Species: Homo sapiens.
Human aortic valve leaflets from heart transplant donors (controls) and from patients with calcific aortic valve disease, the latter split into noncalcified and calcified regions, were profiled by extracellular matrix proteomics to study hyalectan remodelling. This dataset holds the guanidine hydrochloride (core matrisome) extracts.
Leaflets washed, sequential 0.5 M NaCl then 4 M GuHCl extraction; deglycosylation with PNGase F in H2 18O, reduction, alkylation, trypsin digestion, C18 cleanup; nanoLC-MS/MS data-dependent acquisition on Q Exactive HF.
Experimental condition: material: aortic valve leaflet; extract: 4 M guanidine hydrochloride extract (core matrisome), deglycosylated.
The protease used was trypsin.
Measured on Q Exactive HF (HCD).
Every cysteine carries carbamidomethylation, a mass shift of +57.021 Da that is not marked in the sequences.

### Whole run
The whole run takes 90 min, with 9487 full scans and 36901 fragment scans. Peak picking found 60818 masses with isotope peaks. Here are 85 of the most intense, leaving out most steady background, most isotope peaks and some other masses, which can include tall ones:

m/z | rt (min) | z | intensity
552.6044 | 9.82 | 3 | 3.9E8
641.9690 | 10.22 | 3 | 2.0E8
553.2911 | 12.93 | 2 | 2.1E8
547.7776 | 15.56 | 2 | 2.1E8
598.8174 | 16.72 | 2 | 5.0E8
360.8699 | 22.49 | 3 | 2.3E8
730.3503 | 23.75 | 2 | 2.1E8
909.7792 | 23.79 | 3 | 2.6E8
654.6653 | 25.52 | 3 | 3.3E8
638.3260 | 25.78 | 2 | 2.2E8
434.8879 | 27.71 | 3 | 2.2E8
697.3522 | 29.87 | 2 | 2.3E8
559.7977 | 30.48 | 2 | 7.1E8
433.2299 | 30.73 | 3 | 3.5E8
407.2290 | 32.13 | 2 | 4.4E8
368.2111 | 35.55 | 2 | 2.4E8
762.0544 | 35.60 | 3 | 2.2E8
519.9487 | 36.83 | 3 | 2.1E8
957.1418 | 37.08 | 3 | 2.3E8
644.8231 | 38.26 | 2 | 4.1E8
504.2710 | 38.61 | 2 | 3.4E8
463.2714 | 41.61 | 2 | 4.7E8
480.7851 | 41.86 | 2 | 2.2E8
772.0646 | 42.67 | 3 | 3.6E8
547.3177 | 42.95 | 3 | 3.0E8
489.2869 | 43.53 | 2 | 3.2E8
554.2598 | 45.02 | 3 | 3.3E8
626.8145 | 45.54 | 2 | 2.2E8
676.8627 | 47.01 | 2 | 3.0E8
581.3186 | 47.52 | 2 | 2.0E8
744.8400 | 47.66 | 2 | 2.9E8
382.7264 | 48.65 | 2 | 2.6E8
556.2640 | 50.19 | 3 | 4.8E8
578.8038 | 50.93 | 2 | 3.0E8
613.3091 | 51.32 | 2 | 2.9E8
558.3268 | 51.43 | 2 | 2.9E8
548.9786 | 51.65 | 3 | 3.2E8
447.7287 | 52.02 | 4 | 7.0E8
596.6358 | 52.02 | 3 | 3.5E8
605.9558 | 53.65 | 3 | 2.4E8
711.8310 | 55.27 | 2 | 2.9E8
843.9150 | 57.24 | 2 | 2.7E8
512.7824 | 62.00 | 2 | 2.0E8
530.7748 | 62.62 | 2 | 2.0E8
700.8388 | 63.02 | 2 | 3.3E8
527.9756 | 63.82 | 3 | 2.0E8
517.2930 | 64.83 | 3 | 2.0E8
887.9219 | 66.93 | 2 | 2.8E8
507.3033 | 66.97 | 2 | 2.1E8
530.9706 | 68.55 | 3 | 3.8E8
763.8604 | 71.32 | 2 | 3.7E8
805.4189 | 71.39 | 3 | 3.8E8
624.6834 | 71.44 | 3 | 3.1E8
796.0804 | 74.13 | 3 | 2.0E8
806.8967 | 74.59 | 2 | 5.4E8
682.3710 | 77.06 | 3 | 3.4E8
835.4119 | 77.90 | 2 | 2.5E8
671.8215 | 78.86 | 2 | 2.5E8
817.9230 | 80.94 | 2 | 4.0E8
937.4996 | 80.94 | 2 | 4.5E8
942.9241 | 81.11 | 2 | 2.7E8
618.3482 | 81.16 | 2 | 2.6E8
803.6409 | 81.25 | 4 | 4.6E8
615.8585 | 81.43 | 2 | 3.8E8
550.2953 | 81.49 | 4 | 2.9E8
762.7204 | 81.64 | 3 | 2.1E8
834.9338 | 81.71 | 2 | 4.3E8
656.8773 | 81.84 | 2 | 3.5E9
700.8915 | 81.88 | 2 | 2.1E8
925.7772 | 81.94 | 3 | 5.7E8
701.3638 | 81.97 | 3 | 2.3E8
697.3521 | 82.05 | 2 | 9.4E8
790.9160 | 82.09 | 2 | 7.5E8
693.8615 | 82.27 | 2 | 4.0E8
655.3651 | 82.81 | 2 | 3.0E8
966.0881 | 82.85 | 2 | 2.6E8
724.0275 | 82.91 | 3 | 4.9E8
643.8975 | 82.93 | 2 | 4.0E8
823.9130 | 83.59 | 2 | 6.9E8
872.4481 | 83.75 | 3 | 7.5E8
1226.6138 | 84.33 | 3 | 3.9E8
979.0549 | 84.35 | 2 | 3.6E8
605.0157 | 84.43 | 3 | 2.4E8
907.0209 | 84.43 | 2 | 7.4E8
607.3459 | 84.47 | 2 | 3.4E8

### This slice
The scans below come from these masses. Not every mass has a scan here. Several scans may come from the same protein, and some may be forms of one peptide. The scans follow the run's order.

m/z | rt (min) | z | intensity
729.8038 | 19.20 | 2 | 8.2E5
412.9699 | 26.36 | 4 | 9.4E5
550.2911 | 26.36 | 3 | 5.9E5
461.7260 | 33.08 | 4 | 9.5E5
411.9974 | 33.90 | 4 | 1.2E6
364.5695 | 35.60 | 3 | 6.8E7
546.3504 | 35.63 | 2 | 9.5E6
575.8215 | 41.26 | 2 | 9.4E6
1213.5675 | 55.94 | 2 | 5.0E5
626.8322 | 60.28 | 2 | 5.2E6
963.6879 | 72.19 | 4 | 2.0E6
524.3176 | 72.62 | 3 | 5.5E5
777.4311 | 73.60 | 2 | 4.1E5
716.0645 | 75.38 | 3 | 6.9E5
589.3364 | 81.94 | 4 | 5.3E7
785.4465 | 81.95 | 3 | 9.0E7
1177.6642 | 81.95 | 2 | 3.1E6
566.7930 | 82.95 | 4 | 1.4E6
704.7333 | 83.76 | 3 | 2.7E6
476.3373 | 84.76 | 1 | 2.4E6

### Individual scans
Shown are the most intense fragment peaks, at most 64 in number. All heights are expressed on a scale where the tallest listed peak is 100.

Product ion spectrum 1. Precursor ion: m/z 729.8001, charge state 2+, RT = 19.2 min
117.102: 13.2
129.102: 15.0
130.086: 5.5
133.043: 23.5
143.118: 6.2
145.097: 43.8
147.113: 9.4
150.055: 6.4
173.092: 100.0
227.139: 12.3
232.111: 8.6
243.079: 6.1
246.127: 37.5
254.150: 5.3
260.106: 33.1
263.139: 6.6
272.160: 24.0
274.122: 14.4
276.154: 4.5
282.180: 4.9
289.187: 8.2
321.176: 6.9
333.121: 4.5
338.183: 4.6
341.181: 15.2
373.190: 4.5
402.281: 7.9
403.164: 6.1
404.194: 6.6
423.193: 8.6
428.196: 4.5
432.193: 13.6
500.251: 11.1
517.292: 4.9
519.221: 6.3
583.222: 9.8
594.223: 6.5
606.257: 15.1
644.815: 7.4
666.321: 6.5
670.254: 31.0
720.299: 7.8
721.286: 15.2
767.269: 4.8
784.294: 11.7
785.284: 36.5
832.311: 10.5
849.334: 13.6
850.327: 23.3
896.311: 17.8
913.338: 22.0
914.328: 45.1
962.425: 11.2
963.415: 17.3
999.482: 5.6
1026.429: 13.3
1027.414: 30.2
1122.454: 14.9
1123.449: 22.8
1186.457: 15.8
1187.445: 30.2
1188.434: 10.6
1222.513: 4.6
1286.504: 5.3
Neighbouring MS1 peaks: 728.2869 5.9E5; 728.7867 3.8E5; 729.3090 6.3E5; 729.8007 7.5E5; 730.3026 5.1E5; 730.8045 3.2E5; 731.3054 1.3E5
Possible identities:
#1 TAVCIEN(deam)SCM(ox)EK [almost certain, 98%]
From: Periostin (POSTN, Q15063)
Fragment assignments: y1 = 147.113 | y2 = 276.154 | y3 = 423.193 | y4 = 583.222 | y5 = 670.254 | y6 = 785.284 | y7 = 914.328 | y8 = 1027.414 | y9 = 1187.445 | y9^2 = 594.223 | y10 = 1286.504 | b2 = 173.092 | b3 = 272.160 | b4 = 432.193 | y1-H2O = 129.102 | y1-NH3 = 130.086 | y4-CH4SO = 519.221 | y5-CH4SO = 606.257 | y6-H2O = 767.269 | y7-CH4SO = 850.327 | y7-H2O = 896.311 | y8-CH4SO = 963.415 | y10-CH4SO = 1222.513 | b3-H2O = 254.150 | a2 = 145.097 | a4 = 404.194 | p-NH3^2 = 721.286 | internal VC-CO = 232.111 | internal CI-CO = 246.127 | internal VC = 260.106 | internal CI = 274.122 | internal VCI = 373.190 | internal CIE = 403.164 | imm C(cam) = 133.043

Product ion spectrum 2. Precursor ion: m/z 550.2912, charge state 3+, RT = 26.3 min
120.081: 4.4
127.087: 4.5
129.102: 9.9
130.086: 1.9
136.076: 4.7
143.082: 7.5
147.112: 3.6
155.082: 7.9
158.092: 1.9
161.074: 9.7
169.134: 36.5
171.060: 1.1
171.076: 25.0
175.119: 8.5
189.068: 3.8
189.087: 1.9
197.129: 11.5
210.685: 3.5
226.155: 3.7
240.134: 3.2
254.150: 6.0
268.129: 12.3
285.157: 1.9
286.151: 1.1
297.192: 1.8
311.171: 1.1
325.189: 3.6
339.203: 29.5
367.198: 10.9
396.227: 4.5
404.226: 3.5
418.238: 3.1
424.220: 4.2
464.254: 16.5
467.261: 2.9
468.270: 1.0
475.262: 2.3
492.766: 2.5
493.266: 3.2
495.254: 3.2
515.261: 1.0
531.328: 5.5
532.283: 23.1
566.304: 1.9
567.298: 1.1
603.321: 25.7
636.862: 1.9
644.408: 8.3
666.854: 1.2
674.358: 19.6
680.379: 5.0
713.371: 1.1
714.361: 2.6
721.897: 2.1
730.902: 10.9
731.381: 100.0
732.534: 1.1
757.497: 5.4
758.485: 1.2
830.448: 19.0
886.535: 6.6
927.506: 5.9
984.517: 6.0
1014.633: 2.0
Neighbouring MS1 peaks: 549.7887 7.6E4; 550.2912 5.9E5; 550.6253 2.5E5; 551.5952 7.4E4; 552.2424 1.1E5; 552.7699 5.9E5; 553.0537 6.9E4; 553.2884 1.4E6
Possible identities:
#1 GMTSEEKEILIRDK [highly likely, 90%]
From: Periostin (POSTN, Q15063)
Fragment assignments: y1 = 147.112 | y3 = 418.238 | y4 = 531.328 | y5 = 644.408 | y6 = 757.497 | y7 = 886.535 | y8 = 1014.633 | y10^2 = 636.862 | y11^2 = 680.379 | y12^2 = 730.902 | b2 = 189.068 | y1-H2O = 129.102 | y1-NH3 = 130.086 | y12-H2O^2 = 721.897 | b2-H2O = 171.060 | a2 = 161.074

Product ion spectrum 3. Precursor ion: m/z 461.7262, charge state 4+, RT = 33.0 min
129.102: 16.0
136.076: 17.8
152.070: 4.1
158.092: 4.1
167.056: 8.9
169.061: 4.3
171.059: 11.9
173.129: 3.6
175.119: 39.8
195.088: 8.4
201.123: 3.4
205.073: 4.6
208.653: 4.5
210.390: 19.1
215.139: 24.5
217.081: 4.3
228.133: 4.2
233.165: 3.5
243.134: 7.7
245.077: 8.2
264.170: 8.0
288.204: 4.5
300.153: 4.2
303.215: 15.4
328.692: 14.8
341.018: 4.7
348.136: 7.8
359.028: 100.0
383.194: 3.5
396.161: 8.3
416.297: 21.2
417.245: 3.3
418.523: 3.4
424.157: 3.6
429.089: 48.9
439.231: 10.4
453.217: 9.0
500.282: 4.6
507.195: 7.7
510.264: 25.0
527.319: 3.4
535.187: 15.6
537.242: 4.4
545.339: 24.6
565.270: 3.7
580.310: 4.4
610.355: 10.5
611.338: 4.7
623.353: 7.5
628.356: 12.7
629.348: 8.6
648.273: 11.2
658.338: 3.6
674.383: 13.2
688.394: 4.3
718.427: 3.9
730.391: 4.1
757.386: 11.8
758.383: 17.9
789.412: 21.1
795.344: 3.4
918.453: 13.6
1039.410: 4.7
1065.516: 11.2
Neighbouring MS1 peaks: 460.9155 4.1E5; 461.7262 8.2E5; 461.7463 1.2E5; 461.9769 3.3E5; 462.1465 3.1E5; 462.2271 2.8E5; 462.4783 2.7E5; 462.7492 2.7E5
Possible identities:
#1 IEGGDGHLFEDEEIKR [almost certain, 99%]
From: Periostin (POSTN, Q15063)
Fragment assignments: y1 = 175.119 | y2 = 303.215 | y3 = 416.297 | y3^2 = 208.653 | y4 = 545.339 | y5 = 674.383 | y6 = 789.412 | y7 = 918.453 | y8 = 1065.516 | y10^2 = 658.338 | y10^3 = 439.231 | b2 = 243.134 | b3 = 300.153 | y1-NH3 = 158.092 | y4-H2O^2 = 264.170 | y5-H2O^2 = 328.692 | b7-H2O = 648.273 | a2 = 215.139

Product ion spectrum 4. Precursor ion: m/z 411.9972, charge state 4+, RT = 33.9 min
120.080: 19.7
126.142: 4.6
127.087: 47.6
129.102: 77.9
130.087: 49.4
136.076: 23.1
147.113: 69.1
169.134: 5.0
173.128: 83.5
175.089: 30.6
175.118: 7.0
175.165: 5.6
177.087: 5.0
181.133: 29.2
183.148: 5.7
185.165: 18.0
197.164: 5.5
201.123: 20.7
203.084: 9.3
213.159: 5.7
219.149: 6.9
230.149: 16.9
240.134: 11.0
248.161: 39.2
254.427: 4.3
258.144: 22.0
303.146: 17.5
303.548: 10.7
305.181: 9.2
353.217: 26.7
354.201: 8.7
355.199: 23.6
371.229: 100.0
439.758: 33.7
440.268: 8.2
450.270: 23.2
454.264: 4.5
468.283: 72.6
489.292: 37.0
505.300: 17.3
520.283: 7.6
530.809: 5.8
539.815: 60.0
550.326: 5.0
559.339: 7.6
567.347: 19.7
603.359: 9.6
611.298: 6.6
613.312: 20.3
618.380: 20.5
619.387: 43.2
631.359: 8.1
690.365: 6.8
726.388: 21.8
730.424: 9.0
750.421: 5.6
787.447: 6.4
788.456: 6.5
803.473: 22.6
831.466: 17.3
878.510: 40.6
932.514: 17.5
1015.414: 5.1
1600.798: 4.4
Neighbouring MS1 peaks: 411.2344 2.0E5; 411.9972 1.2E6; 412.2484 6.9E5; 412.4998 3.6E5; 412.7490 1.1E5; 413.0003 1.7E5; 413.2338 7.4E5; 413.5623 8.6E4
Possible identities:
#1 KEIPVTVYRPTLTK [almost certain, 99%]
From: a variant or close relative of Periostin (POSTN, Q15063)
Fragment assignments: y1 = 147.113 | y2 = 248.161 | y5 = 559.339 | y7 = 878.510 | y7^2 = 439.758 | y8^2 = 489.292 | y9^2 = 539.815 | b2 = 258.144 | b3 = 371.229 | b4 = 468.283 | b5 = 567.347 | y1-H2O = 129.102 | y1-NH3 = 130.087 | y9-H2O^2 = 530.809 | y13-NH3^2 = 750.421 | b2-H2O = 240.134 | b3-H2O = 353.217 | b3-NH3 = 354.201 | b4-H2O = 450.270 | b5-NH3 = 550.326 | a2 = 230.149 | internal VT-CO = 173.128 | internal VT = 201.123 | internal TVYR = 520.283 | imm Y = 136.076

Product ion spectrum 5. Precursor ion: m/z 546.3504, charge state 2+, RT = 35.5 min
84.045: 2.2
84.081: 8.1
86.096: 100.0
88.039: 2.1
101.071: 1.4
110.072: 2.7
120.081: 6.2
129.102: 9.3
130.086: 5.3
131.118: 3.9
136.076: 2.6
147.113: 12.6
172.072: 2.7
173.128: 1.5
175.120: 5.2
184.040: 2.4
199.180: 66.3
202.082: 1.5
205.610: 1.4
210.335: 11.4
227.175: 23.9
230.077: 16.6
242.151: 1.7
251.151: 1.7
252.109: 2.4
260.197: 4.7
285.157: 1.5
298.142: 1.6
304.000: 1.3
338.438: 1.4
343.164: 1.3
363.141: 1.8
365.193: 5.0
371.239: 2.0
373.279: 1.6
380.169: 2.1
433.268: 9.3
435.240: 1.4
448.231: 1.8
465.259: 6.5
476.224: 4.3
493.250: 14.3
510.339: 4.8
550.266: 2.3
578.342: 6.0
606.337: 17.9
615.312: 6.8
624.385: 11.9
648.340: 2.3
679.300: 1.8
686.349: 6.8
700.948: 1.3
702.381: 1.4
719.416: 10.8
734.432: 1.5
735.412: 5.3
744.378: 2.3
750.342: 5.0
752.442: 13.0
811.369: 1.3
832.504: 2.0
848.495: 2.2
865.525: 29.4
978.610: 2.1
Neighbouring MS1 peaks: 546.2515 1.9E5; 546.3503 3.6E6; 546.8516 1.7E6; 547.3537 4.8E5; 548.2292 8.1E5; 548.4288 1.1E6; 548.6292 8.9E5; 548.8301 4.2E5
Possible identities:
#1 LILQNHILK [almost certain, 99%]
From: Periostin (POSTN, Q15063)
Fragment assignments: y1 = 147.113 | y2 = 260.197 | y3 = 373.279 | y4 = 510.339 | y5 = 624.385 | y6 = 752.442 | y7 = 865.525 | y7^2 = 433.268 | y8 = 978.610 | b2 = 227.175 | b6 = 719.416 | b7 = 832.504 | y1-H2O = 129.102 | y1-NH3 = 130.086 | y6-NH3 = 735.412 | y7-NH3 = 848.495 | a2 = 199.180 | internal LQ = 242.151 | internal HI = 251.151 | internal NH = 252.109 | internal NHI = 365.193 | internal QNH = 380.169 | internal LQNH = 493.250 | imm Q-NH3 = 84.045 | imm K-NH3 = 84.081 | imm L/I = 86.096 | imm Q = 101.071 | imm H = 110.072
Probably mixed in: DNLAEDIM(ox)R (2+, m/z 546.75): y1 = 175.120 | b2 = 230.077 | b3 = 343.164 | y3 = 435.240 | y4 = 550.266 | y6 = 750.342

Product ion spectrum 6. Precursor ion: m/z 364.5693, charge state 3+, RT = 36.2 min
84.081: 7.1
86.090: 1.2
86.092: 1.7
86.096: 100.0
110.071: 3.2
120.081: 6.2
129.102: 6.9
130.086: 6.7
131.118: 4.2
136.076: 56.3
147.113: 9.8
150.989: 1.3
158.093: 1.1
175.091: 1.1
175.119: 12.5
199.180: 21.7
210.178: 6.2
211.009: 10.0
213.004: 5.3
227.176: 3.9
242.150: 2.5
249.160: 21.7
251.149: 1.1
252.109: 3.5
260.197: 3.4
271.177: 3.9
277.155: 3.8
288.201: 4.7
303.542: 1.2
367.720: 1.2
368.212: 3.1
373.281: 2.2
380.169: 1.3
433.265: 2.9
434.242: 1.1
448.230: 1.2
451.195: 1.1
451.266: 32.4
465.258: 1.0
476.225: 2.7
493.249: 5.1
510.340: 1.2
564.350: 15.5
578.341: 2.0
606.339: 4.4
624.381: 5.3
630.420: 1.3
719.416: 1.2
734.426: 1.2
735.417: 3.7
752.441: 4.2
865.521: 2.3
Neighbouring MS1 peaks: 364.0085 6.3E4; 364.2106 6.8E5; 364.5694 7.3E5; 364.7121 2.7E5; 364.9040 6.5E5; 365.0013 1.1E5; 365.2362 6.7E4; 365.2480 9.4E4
The same neutral mass as scan 5, in a different charge state. Recurring here: scan 5's y1, y2, y3, y4, y5, y6, y7 and y7^2.
Possible identities:
#1 LILQNHILK [almost certain, 99%]
From: Periostin (POSTN, Q15063)
Fragment assignments: y1 = 147.113 | y2 = 260.197 | y3 = 373.281 | y4 = 510.340 | y5 = 624.381 | y6 = 752.441 | y7 = 865.521 | y7^2 = 433.265 | b2 = 227.176 | b6 = 719.416 | y1-H2O = 129.102 | y1-NH3 = 130.086 | y6-NH3 = 735.417 | y6-NH3^2 = 368.212 | b5-H2O = 564.350 | a2 = 199.180 | internal LQ = 242.150 | internal HI = 251.149 | internal NH = 252.109 | internal QNH = 380.169 | internal LQNH = 493.249 | imm K-NH3 = 84.081 | imm L/I = 86.096 | imm H = 110.071

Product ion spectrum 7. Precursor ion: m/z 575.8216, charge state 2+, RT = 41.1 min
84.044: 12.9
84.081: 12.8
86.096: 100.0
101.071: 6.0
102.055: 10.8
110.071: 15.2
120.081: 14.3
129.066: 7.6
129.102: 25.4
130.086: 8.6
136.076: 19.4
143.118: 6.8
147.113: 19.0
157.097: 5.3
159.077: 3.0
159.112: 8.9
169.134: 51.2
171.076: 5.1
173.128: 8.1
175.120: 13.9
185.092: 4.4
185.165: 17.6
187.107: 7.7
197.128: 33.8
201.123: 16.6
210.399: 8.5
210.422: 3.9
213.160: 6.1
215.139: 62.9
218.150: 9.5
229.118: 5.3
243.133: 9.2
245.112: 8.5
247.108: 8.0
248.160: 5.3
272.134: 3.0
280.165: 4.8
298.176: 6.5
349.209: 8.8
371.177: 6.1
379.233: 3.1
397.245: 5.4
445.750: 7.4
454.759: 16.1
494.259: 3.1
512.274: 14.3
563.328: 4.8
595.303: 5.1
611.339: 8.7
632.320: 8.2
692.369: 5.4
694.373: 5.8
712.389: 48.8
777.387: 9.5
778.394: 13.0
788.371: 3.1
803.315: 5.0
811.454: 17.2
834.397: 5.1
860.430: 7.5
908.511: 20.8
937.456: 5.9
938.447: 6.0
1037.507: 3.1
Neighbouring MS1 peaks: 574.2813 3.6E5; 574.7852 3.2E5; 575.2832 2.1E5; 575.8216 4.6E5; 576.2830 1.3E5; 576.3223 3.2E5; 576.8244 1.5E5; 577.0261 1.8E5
Possible identities:
#1 EIPVTVYTTK [almost certain, 99%]
From: Periostin (POSTN, Q15063)
Fragment assignments: y1 = 147.113 | y2 = 248.160 | y3 = 349.209 | y4 = 512.274 | y5 = 611.339 | y6 = 712.389 | y7 = 811.454 | y8 = 908.511 | y8^2 = 454.759 | b2 = 243.133 | y1-H2O = 129.102 | y1-NH3 = 130.086 | y4-H2O = 494.259 | y6-H2O = 694.373 | y8-H2O^2 = 445.750 | a1 = 102.055 | a2 = 215.139 | internal PV-CO = 169.134 | internal VT-CO = 173.128 | internal PV = 197.128 | internal VT = 201.123 | internal PVT-H2O = 280.165 | internal PVT = 298.176 | internal PVTV = 397.245 | imm E-H2O = 84.044 | imm K-NH3 = 84.081 | imm L/I = 86.096 | imm Y = 136.076

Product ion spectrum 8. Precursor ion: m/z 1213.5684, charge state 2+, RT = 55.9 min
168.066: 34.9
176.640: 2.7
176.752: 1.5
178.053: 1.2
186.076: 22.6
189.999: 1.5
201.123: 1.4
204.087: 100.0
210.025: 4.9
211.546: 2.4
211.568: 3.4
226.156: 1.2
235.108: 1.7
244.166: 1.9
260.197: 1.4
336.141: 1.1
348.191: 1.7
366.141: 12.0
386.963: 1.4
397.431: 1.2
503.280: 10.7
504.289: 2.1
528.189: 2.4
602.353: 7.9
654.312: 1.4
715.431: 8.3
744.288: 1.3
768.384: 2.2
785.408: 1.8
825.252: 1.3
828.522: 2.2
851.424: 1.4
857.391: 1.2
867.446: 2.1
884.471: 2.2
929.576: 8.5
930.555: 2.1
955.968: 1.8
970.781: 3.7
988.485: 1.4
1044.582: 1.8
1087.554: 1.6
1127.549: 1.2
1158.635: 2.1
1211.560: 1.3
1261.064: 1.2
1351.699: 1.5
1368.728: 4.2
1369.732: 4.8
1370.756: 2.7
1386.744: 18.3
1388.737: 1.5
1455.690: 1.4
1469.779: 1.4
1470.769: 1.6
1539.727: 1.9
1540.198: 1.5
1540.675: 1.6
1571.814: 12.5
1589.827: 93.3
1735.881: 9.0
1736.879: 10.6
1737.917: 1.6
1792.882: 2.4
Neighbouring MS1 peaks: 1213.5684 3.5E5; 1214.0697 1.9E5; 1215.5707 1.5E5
Possible identities:
#1 EVN(HexNAc2Hex3Fuc1)DTLLVNELK isolated at M+1 [highly likely, 90%]
From: Periostin (POSTN, Q15063)
Fragment assignments: y2 = 260.197 | y4 = 503.280 | y5 = 602.353 | y6 = 715.431 | y7 = 828.522 | y8 = 929.576 | y9 = 1044.582 | y10 = 1158.635 | b7 = 785.408 | b8 = 884.471 | b10 = 1127.549 | b6-H2O = 654.312 | b7-NH3 = 768.384 | b8-NH3 = 867.446 | a2 = 201.123 | HexNAc-2H2O oxonium = 168.066 | HexNAc-H2O oxonium = 186.076 | HexNAc oxonium = 204.087 | HexHexNAc oxonium = 366.141 | Hex2HexNAc oxonium = 528.189 | Y0 = 1386.744 | Y1 = 1589.827 | Y1+Fuc = 1735.881 | Y2 = 1792.882 | Y1+Fuc+i = 1736.879

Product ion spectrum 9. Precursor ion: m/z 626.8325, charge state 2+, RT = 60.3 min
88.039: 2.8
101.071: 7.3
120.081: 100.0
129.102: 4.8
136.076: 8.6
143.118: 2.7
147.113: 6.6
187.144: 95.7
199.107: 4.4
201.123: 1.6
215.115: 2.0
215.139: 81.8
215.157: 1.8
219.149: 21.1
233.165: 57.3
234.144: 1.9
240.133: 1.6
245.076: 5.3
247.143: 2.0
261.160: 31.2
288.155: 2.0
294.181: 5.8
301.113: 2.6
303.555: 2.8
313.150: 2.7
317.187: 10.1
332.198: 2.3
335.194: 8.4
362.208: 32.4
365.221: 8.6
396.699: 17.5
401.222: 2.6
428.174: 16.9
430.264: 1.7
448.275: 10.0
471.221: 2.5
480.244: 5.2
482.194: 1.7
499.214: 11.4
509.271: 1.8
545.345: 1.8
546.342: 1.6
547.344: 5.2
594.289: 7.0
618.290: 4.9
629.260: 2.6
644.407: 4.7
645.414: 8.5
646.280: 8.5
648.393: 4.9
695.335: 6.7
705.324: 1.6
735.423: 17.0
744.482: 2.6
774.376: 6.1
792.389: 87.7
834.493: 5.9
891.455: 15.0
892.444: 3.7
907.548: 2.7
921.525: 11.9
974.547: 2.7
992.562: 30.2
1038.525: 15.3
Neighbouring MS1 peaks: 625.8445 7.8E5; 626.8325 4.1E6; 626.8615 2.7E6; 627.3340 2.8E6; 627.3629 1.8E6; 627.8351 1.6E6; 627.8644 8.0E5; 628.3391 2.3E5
Possible identities:
#1 TLFVPTNDAFK [almost certain, 99%]
From: Periostin (POSTN, Q15063)
Fragment assignments: y1 = 147.113 | y2 = 294.181 | y3 = 365.221 | y4 = 480.244 | y5 = 594.289 | y6 = 695.335 | y7 = 792.389 | y7^2 = 396.699 | y8 = 891.455 | y9 = 1038.525 | b2 = 215.139 | b3 = 362.208 | y1-H2O = 129.102 | y7-H2O = 774.376 | a2 = 187.144 | internal PT = 199.107 | internal FV-CO = 219.149 | internal LF-CO = 233.165 | internal FV = 247.143 | internal LF = 261.160 | internal NDA = 301.113 | internal PTN = 313.150 | internal PTND = 428.174 | internal PTNDA = 499.214 | internal PTNDAF = 646.280 | imm D = 88.039 | imm F = 120.081

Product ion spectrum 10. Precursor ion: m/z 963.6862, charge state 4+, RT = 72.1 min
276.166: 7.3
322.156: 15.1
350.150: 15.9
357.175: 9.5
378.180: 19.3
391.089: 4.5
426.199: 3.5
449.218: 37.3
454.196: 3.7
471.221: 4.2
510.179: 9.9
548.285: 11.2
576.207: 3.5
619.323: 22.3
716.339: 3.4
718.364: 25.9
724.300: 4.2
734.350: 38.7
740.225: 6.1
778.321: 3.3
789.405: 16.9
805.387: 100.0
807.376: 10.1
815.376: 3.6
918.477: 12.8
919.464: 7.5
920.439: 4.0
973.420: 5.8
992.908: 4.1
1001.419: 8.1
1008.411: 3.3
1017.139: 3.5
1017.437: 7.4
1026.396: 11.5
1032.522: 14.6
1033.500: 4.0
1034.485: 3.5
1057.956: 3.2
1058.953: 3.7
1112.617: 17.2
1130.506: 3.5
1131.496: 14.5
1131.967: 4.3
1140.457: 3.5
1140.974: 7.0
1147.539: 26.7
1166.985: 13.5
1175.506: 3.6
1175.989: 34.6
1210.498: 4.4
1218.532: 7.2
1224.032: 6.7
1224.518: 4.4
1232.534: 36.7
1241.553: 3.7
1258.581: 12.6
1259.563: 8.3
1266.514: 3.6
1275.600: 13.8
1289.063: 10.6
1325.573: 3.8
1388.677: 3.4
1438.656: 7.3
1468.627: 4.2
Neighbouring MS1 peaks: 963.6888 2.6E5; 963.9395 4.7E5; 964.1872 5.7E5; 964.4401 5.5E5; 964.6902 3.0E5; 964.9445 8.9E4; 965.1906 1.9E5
Possible identities:
#1 YWCN(deam)DGKTPGAVNACHLSCSALLQDNIADAVACAK [highly likely, 90%]
From: Lysozyme C (LYZ, P61626)
Fragment assignments: y3 = 378.180 | y4 = 449.218 | y5 = 548.285 | y6 = 619.323 | y7 = 734.350 | y8 = 805.387 | y9 = 918.477 | y10 = 1032.522 | y11 = 1147.539 | y12 = 1275.600 | y13 = 1388.677 | b2 = 350.150 | b3 = 510.179 | b5 = 740.225 | b8 = 1026.396 | b17^2 = 973.420 | b20^2 = 1140.457 | b21^2 = 1175.989 | b22^2 = 1232.534 | b23^2 = 1289.063 | y7-H2O = 716.339 | y11-NH3 = 1130.506 | y12-NH3 = 1258.581 | b13-NH3^2 = 724.300 | b18-NH3^2 = 1008.411 | b20-NH3^2 = 1131.967 | b21-H2O^2 = 1166.985 | a2 = 322.156 | internal LQD = 357.175 | internal CN(deam)D = 391.089 | internal LQDN = 471.221

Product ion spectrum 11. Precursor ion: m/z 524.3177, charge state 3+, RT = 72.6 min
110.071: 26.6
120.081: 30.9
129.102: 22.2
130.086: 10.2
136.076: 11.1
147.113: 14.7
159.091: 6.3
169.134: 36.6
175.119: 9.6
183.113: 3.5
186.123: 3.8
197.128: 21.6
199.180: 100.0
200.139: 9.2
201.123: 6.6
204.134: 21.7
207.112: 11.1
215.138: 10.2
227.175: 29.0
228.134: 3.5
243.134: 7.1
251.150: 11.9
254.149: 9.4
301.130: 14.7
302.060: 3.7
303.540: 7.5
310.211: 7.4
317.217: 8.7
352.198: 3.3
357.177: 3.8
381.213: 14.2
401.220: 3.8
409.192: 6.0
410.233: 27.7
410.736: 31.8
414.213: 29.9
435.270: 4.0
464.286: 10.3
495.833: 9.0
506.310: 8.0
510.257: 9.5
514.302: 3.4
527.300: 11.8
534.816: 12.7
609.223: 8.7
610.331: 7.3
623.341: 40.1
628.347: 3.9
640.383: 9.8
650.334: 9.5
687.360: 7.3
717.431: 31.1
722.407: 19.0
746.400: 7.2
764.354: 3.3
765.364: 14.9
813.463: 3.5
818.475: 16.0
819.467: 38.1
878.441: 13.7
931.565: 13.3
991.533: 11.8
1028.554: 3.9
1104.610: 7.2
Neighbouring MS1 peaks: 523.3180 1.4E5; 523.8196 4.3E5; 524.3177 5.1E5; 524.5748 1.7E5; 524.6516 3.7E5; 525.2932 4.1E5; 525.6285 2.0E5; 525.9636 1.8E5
Possible identities:
#1 IILYHLTPGVFIGK [almost certain, 99%]
From: Periostin (POSTN, Q15063)
Fragment assignments: y1 = 147.113 | y2 = 204.134 | y3 = 317.217 | y4 = 464.286 | y7 = 717.431 | y8 = 818.475 | y9 = 931.565 | y10^2 = 534.816 | b2 = 227.175 | b5 = 640.383 | y1-H2O = 129.102 | y1-NH3 = 130.086 | y2-H2O = 186.123 | a2 = 199.180 | internal PGV = 254.149 | internal HLT = 352.198 | internal PGVF = 401.220 | internal LYH = 414.213 | internal PGVFI = 514.302 | internal ILYH = 527.300 | imm H = 110.071 | imm F = 120.081 | imm Y = 136.076

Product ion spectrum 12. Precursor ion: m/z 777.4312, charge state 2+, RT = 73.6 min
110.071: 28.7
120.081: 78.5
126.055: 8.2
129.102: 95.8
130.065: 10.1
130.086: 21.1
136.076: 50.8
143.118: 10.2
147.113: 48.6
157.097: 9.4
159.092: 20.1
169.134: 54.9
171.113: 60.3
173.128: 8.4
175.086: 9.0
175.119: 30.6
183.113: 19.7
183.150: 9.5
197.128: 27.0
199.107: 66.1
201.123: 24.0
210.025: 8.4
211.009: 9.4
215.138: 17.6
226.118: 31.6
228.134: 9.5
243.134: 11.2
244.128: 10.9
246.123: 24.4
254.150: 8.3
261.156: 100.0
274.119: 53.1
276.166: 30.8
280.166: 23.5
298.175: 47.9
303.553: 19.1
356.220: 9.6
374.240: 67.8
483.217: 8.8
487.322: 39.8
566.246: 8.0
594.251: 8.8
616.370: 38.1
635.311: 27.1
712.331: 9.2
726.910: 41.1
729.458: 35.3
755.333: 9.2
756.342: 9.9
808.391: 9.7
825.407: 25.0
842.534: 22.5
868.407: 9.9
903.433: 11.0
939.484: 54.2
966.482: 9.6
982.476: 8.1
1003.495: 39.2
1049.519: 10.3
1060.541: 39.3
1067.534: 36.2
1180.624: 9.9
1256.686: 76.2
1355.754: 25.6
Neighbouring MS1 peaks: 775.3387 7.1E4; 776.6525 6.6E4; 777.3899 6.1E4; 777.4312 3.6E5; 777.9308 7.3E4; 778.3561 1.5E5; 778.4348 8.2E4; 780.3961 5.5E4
Possible identities:
#1 TPVGNDQLLEILNK [almost certain, 99%]
From: Periostin (POSTN, Q15063)
Fragment assignments: y1 = 147.113 | y2 = 261.156 | y3 = 374.240 | y4 = 487.322 | y5 = 616.370 | y6 = 729.458 | y7 = 842.534 | y11 = 1256.686 | y12 = 1355.754 | y13^2 = 726.910 | b2 = 199.107 | b3 = 298.175 | b7 = 712.331 | b8 = 825.407 | b10 = 1067.534 | b11 = 1180.624 | y1-H2O = 129.102 | y1-NH3 = 130.086 | y2-NH3 = 244.128 | b3-H2O = 280.166 | b6-H2O = 566.246 | b8-NH3 = 808.391 | b10-H2O = 1049.519 | a2 = 171.113 | internal VG = 157.097 | internal PV-CO = 169.134 | internal PV = 197.128 | internal LE-CO = 215.138 | internal LN = 228.134 | internal LE = 243.134 | internal PVG = 254.150 | internal LLE = 356.220 | internal PVGND = 483.217

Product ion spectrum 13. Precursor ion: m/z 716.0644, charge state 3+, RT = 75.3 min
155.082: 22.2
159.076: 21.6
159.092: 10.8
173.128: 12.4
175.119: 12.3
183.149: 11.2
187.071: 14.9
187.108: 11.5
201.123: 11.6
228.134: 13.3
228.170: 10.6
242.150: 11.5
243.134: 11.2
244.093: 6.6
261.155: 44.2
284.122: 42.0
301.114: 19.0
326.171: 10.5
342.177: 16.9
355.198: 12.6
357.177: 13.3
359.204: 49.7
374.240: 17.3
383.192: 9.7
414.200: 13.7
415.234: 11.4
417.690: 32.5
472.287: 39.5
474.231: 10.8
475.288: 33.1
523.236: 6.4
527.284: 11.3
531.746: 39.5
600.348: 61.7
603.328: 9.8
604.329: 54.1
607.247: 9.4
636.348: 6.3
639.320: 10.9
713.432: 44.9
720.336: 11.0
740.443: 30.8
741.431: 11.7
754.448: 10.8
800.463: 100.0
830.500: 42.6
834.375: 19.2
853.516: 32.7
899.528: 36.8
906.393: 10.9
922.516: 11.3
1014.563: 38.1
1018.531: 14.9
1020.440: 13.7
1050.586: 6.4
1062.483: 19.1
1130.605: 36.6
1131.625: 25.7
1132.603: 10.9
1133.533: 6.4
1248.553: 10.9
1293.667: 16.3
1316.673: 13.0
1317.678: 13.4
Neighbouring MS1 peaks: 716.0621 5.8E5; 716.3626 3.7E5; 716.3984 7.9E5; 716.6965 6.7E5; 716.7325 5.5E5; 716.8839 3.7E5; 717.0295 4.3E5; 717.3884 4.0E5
Possible identities:
#1 VKVGLNELYN(deam)GQILETIGGK [highly likely, 95%]
From: Periostin (POSTN, Q15063)
Fragment assignments: y3 = 261.155 | y4 = 374.240 | y5 = 475.288 | y6 = 604.329 | y8 = 830.500 | y11 = 1130.605 | y12 = 1293.667 | b2 = 228.170 | b8 = 853.516 | b12 = 1316.673 | y2-NH3 = 187.108 | internal IGG = 228.134 | internal N(deam)GQ = 301.114 | internal LNE = 357.177 | internal GLNE = 414.200 | b12+i = 1317.678

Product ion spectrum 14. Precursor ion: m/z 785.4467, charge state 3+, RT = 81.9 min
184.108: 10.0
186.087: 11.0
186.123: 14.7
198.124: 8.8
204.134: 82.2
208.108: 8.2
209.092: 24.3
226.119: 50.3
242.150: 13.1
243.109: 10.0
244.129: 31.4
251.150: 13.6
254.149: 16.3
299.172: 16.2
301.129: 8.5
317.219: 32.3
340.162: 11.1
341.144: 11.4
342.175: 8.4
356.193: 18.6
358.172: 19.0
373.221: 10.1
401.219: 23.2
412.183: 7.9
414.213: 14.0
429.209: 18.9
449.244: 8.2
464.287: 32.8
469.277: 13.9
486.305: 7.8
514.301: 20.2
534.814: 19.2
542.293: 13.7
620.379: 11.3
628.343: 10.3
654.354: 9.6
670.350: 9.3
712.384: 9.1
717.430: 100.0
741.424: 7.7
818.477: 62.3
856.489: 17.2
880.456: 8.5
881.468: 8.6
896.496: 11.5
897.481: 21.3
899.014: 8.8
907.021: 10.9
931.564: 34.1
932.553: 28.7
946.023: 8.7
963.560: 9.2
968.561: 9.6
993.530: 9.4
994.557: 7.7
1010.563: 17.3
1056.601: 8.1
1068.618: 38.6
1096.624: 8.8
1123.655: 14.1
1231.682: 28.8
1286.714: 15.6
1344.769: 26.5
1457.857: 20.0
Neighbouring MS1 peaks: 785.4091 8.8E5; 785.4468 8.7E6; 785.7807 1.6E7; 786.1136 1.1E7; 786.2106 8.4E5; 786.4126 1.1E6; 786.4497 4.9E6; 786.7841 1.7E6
Relative to scan 11, this peptide measures about 783.39 Da heavier. Shared peaks include that scan's y2, y3, y4, y7, y8, y9 and y10^2. Moved by the same mass: scan 11's b2 to 1010.563 (b9 here).
Possible identities:
#1 DKNALQNIILYHLTPGVFIGK [almost certain, 99%]
From: Periostin (POSTN, Q15063)
Fragment assignments: y2 = 204.134 | y3 = 317.219 | y4 = 464.287 | y6 = 620.379 | y7 = 717.430 | y8 = 818.477 | y9 = 931.564 | y10 = 1068.618 | y10^2 = 534.814 | y11 = 1231.682 | y12 = 1344.769 | y13 = 1457.857 | y16^2 = 907.021 | y17^2 = 963.560 | b2 = 244.129 | b3 = 358.172 | b4 = 429.209 | b5 = 542.293 | b6 = 670.350 | b8 = 897.481 | b8^2 = 449.244 | b9 = 1010.563 | b10 = 1123.655 | b11 = 1286.714 | b12^2 = 712.384 | b16^2 = 896.496 | b17^2 = 946.023 | y2-H2O = 186.123 | b2-H2O = 226.119 | b3-H2O = 340.162 | b3-NH3 = 341.144 | b4-NH3 = 412.183 | b8-NH3 = 880.456 | b9-NH3 = 993.530 | a5 = 514.301 | internal NA = 186.087 | internal LQ = 242.150 | internal QN = 243.109 | internal HL = 251.150 | internal PGV = 254.149 | internal NAL = 299.172 | internal YH = 301.129 | internal LQN = 356.193 | internal PGVF = 401.219 | internal LYH = 414.213 | internal LQNI = 469.277

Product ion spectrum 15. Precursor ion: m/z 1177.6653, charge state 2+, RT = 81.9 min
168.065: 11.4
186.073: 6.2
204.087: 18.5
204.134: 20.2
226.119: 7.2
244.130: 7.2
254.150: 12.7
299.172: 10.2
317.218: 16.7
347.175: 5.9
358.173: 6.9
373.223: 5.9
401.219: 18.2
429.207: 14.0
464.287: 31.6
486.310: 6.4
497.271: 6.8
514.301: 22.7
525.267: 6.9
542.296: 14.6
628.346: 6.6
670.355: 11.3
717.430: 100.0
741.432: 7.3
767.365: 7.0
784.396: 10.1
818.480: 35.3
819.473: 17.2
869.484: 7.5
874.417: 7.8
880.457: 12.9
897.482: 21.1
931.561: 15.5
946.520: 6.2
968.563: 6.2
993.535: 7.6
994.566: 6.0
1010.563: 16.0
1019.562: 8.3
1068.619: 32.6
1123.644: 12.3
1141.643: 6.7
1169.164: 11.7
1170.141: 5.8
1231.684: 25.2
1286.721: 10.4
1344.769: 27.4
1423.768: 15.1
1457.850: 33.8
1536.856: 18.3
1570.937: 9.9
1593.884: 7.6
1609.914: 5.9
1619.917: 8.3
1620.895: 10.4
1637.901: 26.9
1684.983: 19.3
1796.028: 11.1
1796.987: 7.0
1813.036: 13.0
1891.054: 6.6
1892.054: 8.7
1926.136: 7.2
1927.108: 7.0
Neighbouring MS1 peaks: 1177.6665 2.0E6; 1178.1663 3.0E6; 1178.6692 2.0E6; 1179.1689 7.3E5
The same neutral mass as scan 14, in a different charge state and at about the same time. The peaks in common include that scan's y4, y7, y8, y9, y10, y11, y12 and y13.
Possible identities:
#1 DKNALQNIILYHLTPGVFIGK [almost certain, 98%]
From: Periostin (POSTN, Q15063)
Fragment assignments: y2 = 204.134 | y3 = 317.218 | y4 = 464.287 | y7 = 717.430 | y8 = 818.480 | y9 = 931.561 | y10 = 1068.619 | y11 = 1231.684 | y12 = 1344.769 | y13 = 1457.850 | y14 = 1570.937 | y15 = 1684.983 | y16 = 1813.036 | y17 = 1926.136 | b2 = 244.130 | b3 = 358.173 | b4 = 429.207 | b5 = 542.296 | b6 = 670.355 | b7 = 784.396 | b8 = 897.482 | b9 = 1010.563 | b10 = 1123.644 | b11 = 1286.721 | b12 = 1423.768 | b13 = 1536.856 | b14 = 1637.901 | b17 = 1891.054 | b18^2 = 1019.562 | y16-NH3 = 1796.028 | b2-H2O = 226.119 | b5-NH3 = 525.267 | b7-NH3 = 767.365 | b8-NH3 = 880.457 | b9-NH3 = 993.535 | a5 = 514.301 | a8 = 869.484 | a14 = 1609.914 | p-NH3^2 = 1169.164 | internal PGV = 254.150 | internal NAL = 299.172 | internal PGVF = 401.219 | b17+i = 1892.054

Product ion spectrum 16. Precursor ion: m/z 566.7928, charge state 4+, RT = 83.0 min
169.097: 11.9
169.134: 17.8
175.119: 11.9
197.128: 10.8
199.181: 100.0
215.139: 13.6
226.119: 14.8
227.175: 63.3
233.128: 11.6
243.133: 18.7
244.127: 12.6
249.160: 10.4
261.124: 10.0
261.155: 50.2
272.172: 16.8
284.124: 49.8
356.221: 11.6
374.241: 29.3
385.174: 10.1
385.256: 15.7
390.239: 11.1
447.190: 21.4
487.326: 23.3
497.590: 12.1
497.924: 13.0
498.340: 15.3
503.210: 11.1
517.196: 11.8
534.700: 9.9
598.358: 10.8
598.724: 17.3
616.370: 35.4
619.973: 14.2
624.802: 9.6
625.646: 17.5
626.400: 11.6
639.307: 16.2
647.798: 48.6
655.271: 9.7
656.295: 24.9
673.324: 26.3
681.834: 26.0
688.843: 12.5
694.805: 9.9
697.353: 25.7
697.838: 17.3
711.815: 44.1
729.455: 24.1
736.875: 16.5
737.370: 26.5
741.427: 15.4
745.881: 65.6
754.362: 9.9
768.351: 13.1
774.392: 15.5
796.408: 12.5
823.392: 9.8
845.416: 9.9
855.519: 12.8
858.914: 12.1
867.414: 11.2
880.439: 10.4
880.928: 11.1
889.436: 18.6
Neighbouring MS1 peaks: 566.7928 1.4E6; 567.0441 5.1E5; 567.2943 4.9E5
Against scan 12, this peptide measures about 710.29 Da heavier. The peaks in common include scan 12's y2, y3, y4, y5 and y6.
Possible identities:
#1 LLYPADTPVGNDQLLEILNK, carrying a calcium ion in place of two protons (+37.947 Da) at an undetermined site [highly likely, 90%]
From: Periostin (POSTN, Q15063)
Fragment assignments: y2 = 261.155 | y3 = 374.241 | y4 = 487.326 | y5 = 616.370 | y6 = 729.455 | y12^2 = 697.353 | y13^2 = 745.881 | y14^2 = 796.408 | y16^2 = 889.436 | b2 = 227.175 | b3 = 390.239 | b7 = 774.392 | y2-NH3 = 244.127 | y5-H2O = 598.358 | y6-H2O^2 = 356.221 | y11-NH3^2 = 639.307 | y12-NH3^2 = 688.843 | y13-H2O^2 = 736.875 | y13-NH3^2 = 737.370 | y15-NH3^2 = 845.416 | y16-H2O^2 = 880.439 | y16-NH3^2 = 880.928 | a2 = 199.181 | internal PA = 169.097 | internal PV-CO = 169.134 | internal PV = 197.128 | internal LE-CO = 215.139 | internal YP-CO = 233.128 | internal LE = 243.133 | internal YP = 261.124 | internal PAD = 284.124 | internal PADT = 385.174 | internal YPAD = 447.190

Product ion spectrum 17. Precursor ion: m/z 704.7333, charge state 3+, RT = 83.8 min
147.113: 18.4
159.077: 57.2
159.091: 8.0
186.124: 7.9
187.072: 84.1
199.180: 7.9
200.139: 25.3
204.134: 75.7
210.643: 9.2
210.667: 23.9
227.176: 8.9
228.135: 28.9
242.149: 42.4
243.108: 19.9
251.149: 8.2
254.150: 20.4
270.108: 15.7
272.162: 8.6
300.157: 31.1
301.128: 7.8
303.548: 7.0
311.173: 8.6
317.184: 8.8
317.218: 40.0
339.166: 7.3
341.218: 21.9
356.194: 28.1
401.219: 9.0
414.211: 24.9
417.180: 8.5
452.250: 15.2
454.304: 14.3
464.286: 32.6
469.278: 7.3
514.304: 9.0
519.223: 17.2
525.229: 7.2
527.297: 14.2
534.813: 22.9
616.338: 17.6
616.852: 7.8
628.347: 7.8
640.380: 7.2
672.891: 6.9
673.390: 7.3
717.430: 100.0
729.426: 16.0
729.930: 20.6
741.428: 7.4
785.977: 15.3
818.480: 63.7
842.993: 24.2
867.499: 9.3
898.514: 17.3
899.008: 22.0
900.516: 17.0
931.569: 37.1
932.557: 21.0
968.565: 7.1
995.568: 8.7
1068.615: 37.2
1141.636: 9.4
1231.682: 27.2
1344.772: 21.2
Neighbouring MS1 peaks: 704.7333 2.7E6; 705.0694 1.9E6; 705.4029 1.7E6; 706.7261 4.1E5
Compared with scan 15, this peptide measures about 242.14 Da lighter. The peaks in common include that scan's y3, y4, y7, y8, y9, y10, y11 and y12. Shifted by that mass: scan 15's b4 to 187.072 (b2 here), b5 to 300.157 (b3 here).
Possible identities:
#1 N(deam)ALQNIILYHLTPGVFIGK [highly likely, 95%]
From: Periostin (POSTN, Q15063)
Fragment assignments: y1 = 147.113 | y2 = 204.134 | y3 = 317.218 | y4 = 464.286 | y7 = 717.430 | y8 = 818.480 | y9 = 931.569 | y10 = 1068.615 | y10^2 = 534.813 | y11 = 1231.682 | y11^2 = 616.338 | y12 = 1344.772 | y12^2 = 672.891 | y13^2 = 729.426 | y14^2 = 785.977 | y15^2 = 842.993 | b2 = 187.072 | b3 = 300.157 | y2-H2O = 186.124 | y16-NH3^2 = 898.514 | b5-NH3 = 525.229 | a2 = 159.077 | a3 = 272.162 | internal II-CO = 199.180 | internal NI-CO = 200.139 | internal II = 227.176 | internal NI = 228.135 | internal LQ = 242.149 | internal QN = 243.108 | internal HL = 251.149 | internal PGV = 254.150 | internal YH = 301.128 | internal NII = 341.218 | internal LQN = 356.194 | internal PGVF = 401.219 | internal LYH = 414.211 | internal NIIL = 454.304 | internal LQNI = 469.278 | internal PGVFI = 514.304 | internal ILYH = 527.297 | y12^2+i = 673.390 | y13^2+i = 729.930 | y16-NH3^2+i = 899.008

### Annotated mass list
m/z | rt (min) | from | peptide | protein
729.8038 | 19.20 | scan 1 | TAVCIEN(deam)SCM(ox)EK | POSTN
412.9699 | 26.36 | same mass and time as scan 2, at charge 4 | GMTSEEKEILIRDK | POSTN
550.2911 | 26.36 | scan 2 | GMTSEEKEILIRDK | POSTN
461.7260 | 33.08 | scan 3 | IEGGDGHLFEDEEIKR | POSTN
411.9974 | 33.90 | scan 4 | KEIPVTVYRPTLTK | a variant or close relative of POSTN
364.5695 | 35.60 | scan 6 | LILQNHILK | POSTN
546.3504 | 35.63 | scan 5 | LILQNHILK | POSTN
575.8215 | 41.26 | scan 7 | EIPVTVYTTK | POSTN
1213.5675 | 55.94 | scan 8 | EVN(HexNAc2Hex3Fuc1)DTLLVNELK isolated at M+1 | POSTN
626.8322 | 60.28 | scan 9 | TLFVPTNDAFK | POSTN
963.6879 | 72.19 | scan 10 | YWCN(deam)DGKTPGAVNACHLSCSALLQDNIADAVACAK | LYZ
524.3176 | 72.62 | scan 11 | IILYHLTPGVFIGK | POSTN
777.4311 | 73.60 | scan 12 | TPVGNDQLLEILNK | POSTN
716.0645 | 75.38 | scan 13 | VKVGLNELYN(deam)GQILETIGGK | POSTN
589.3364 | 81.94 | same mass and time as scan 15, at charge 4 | DKNALQNIILYHLTPGVFIGK | POSTN
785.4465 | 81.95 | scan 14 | DKNALQNIILYHLTPGVFIGK | POSTN
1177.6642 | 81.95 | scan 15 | DKNALQNIILYHLTPGVFIGK | POSTN
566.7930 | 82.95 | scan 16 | LLYPADTPVGNDQLLEILNK and a calcium ion in place of two protons (+37.947 Da), position not fixed by the fragments | POSTN
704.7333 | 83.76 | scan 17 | N(deam)ALQNIILYHLTPGVFIGK | POSTN
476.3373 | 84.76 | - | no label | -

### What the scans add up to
- Scans 1, 2, 3, 4, 5, 6, 7, 8, 9, 11, 12, 13, 14, 15, 16 and 17: 14 peptides of Periostin (POSTN, Q15063) or of its close relatives.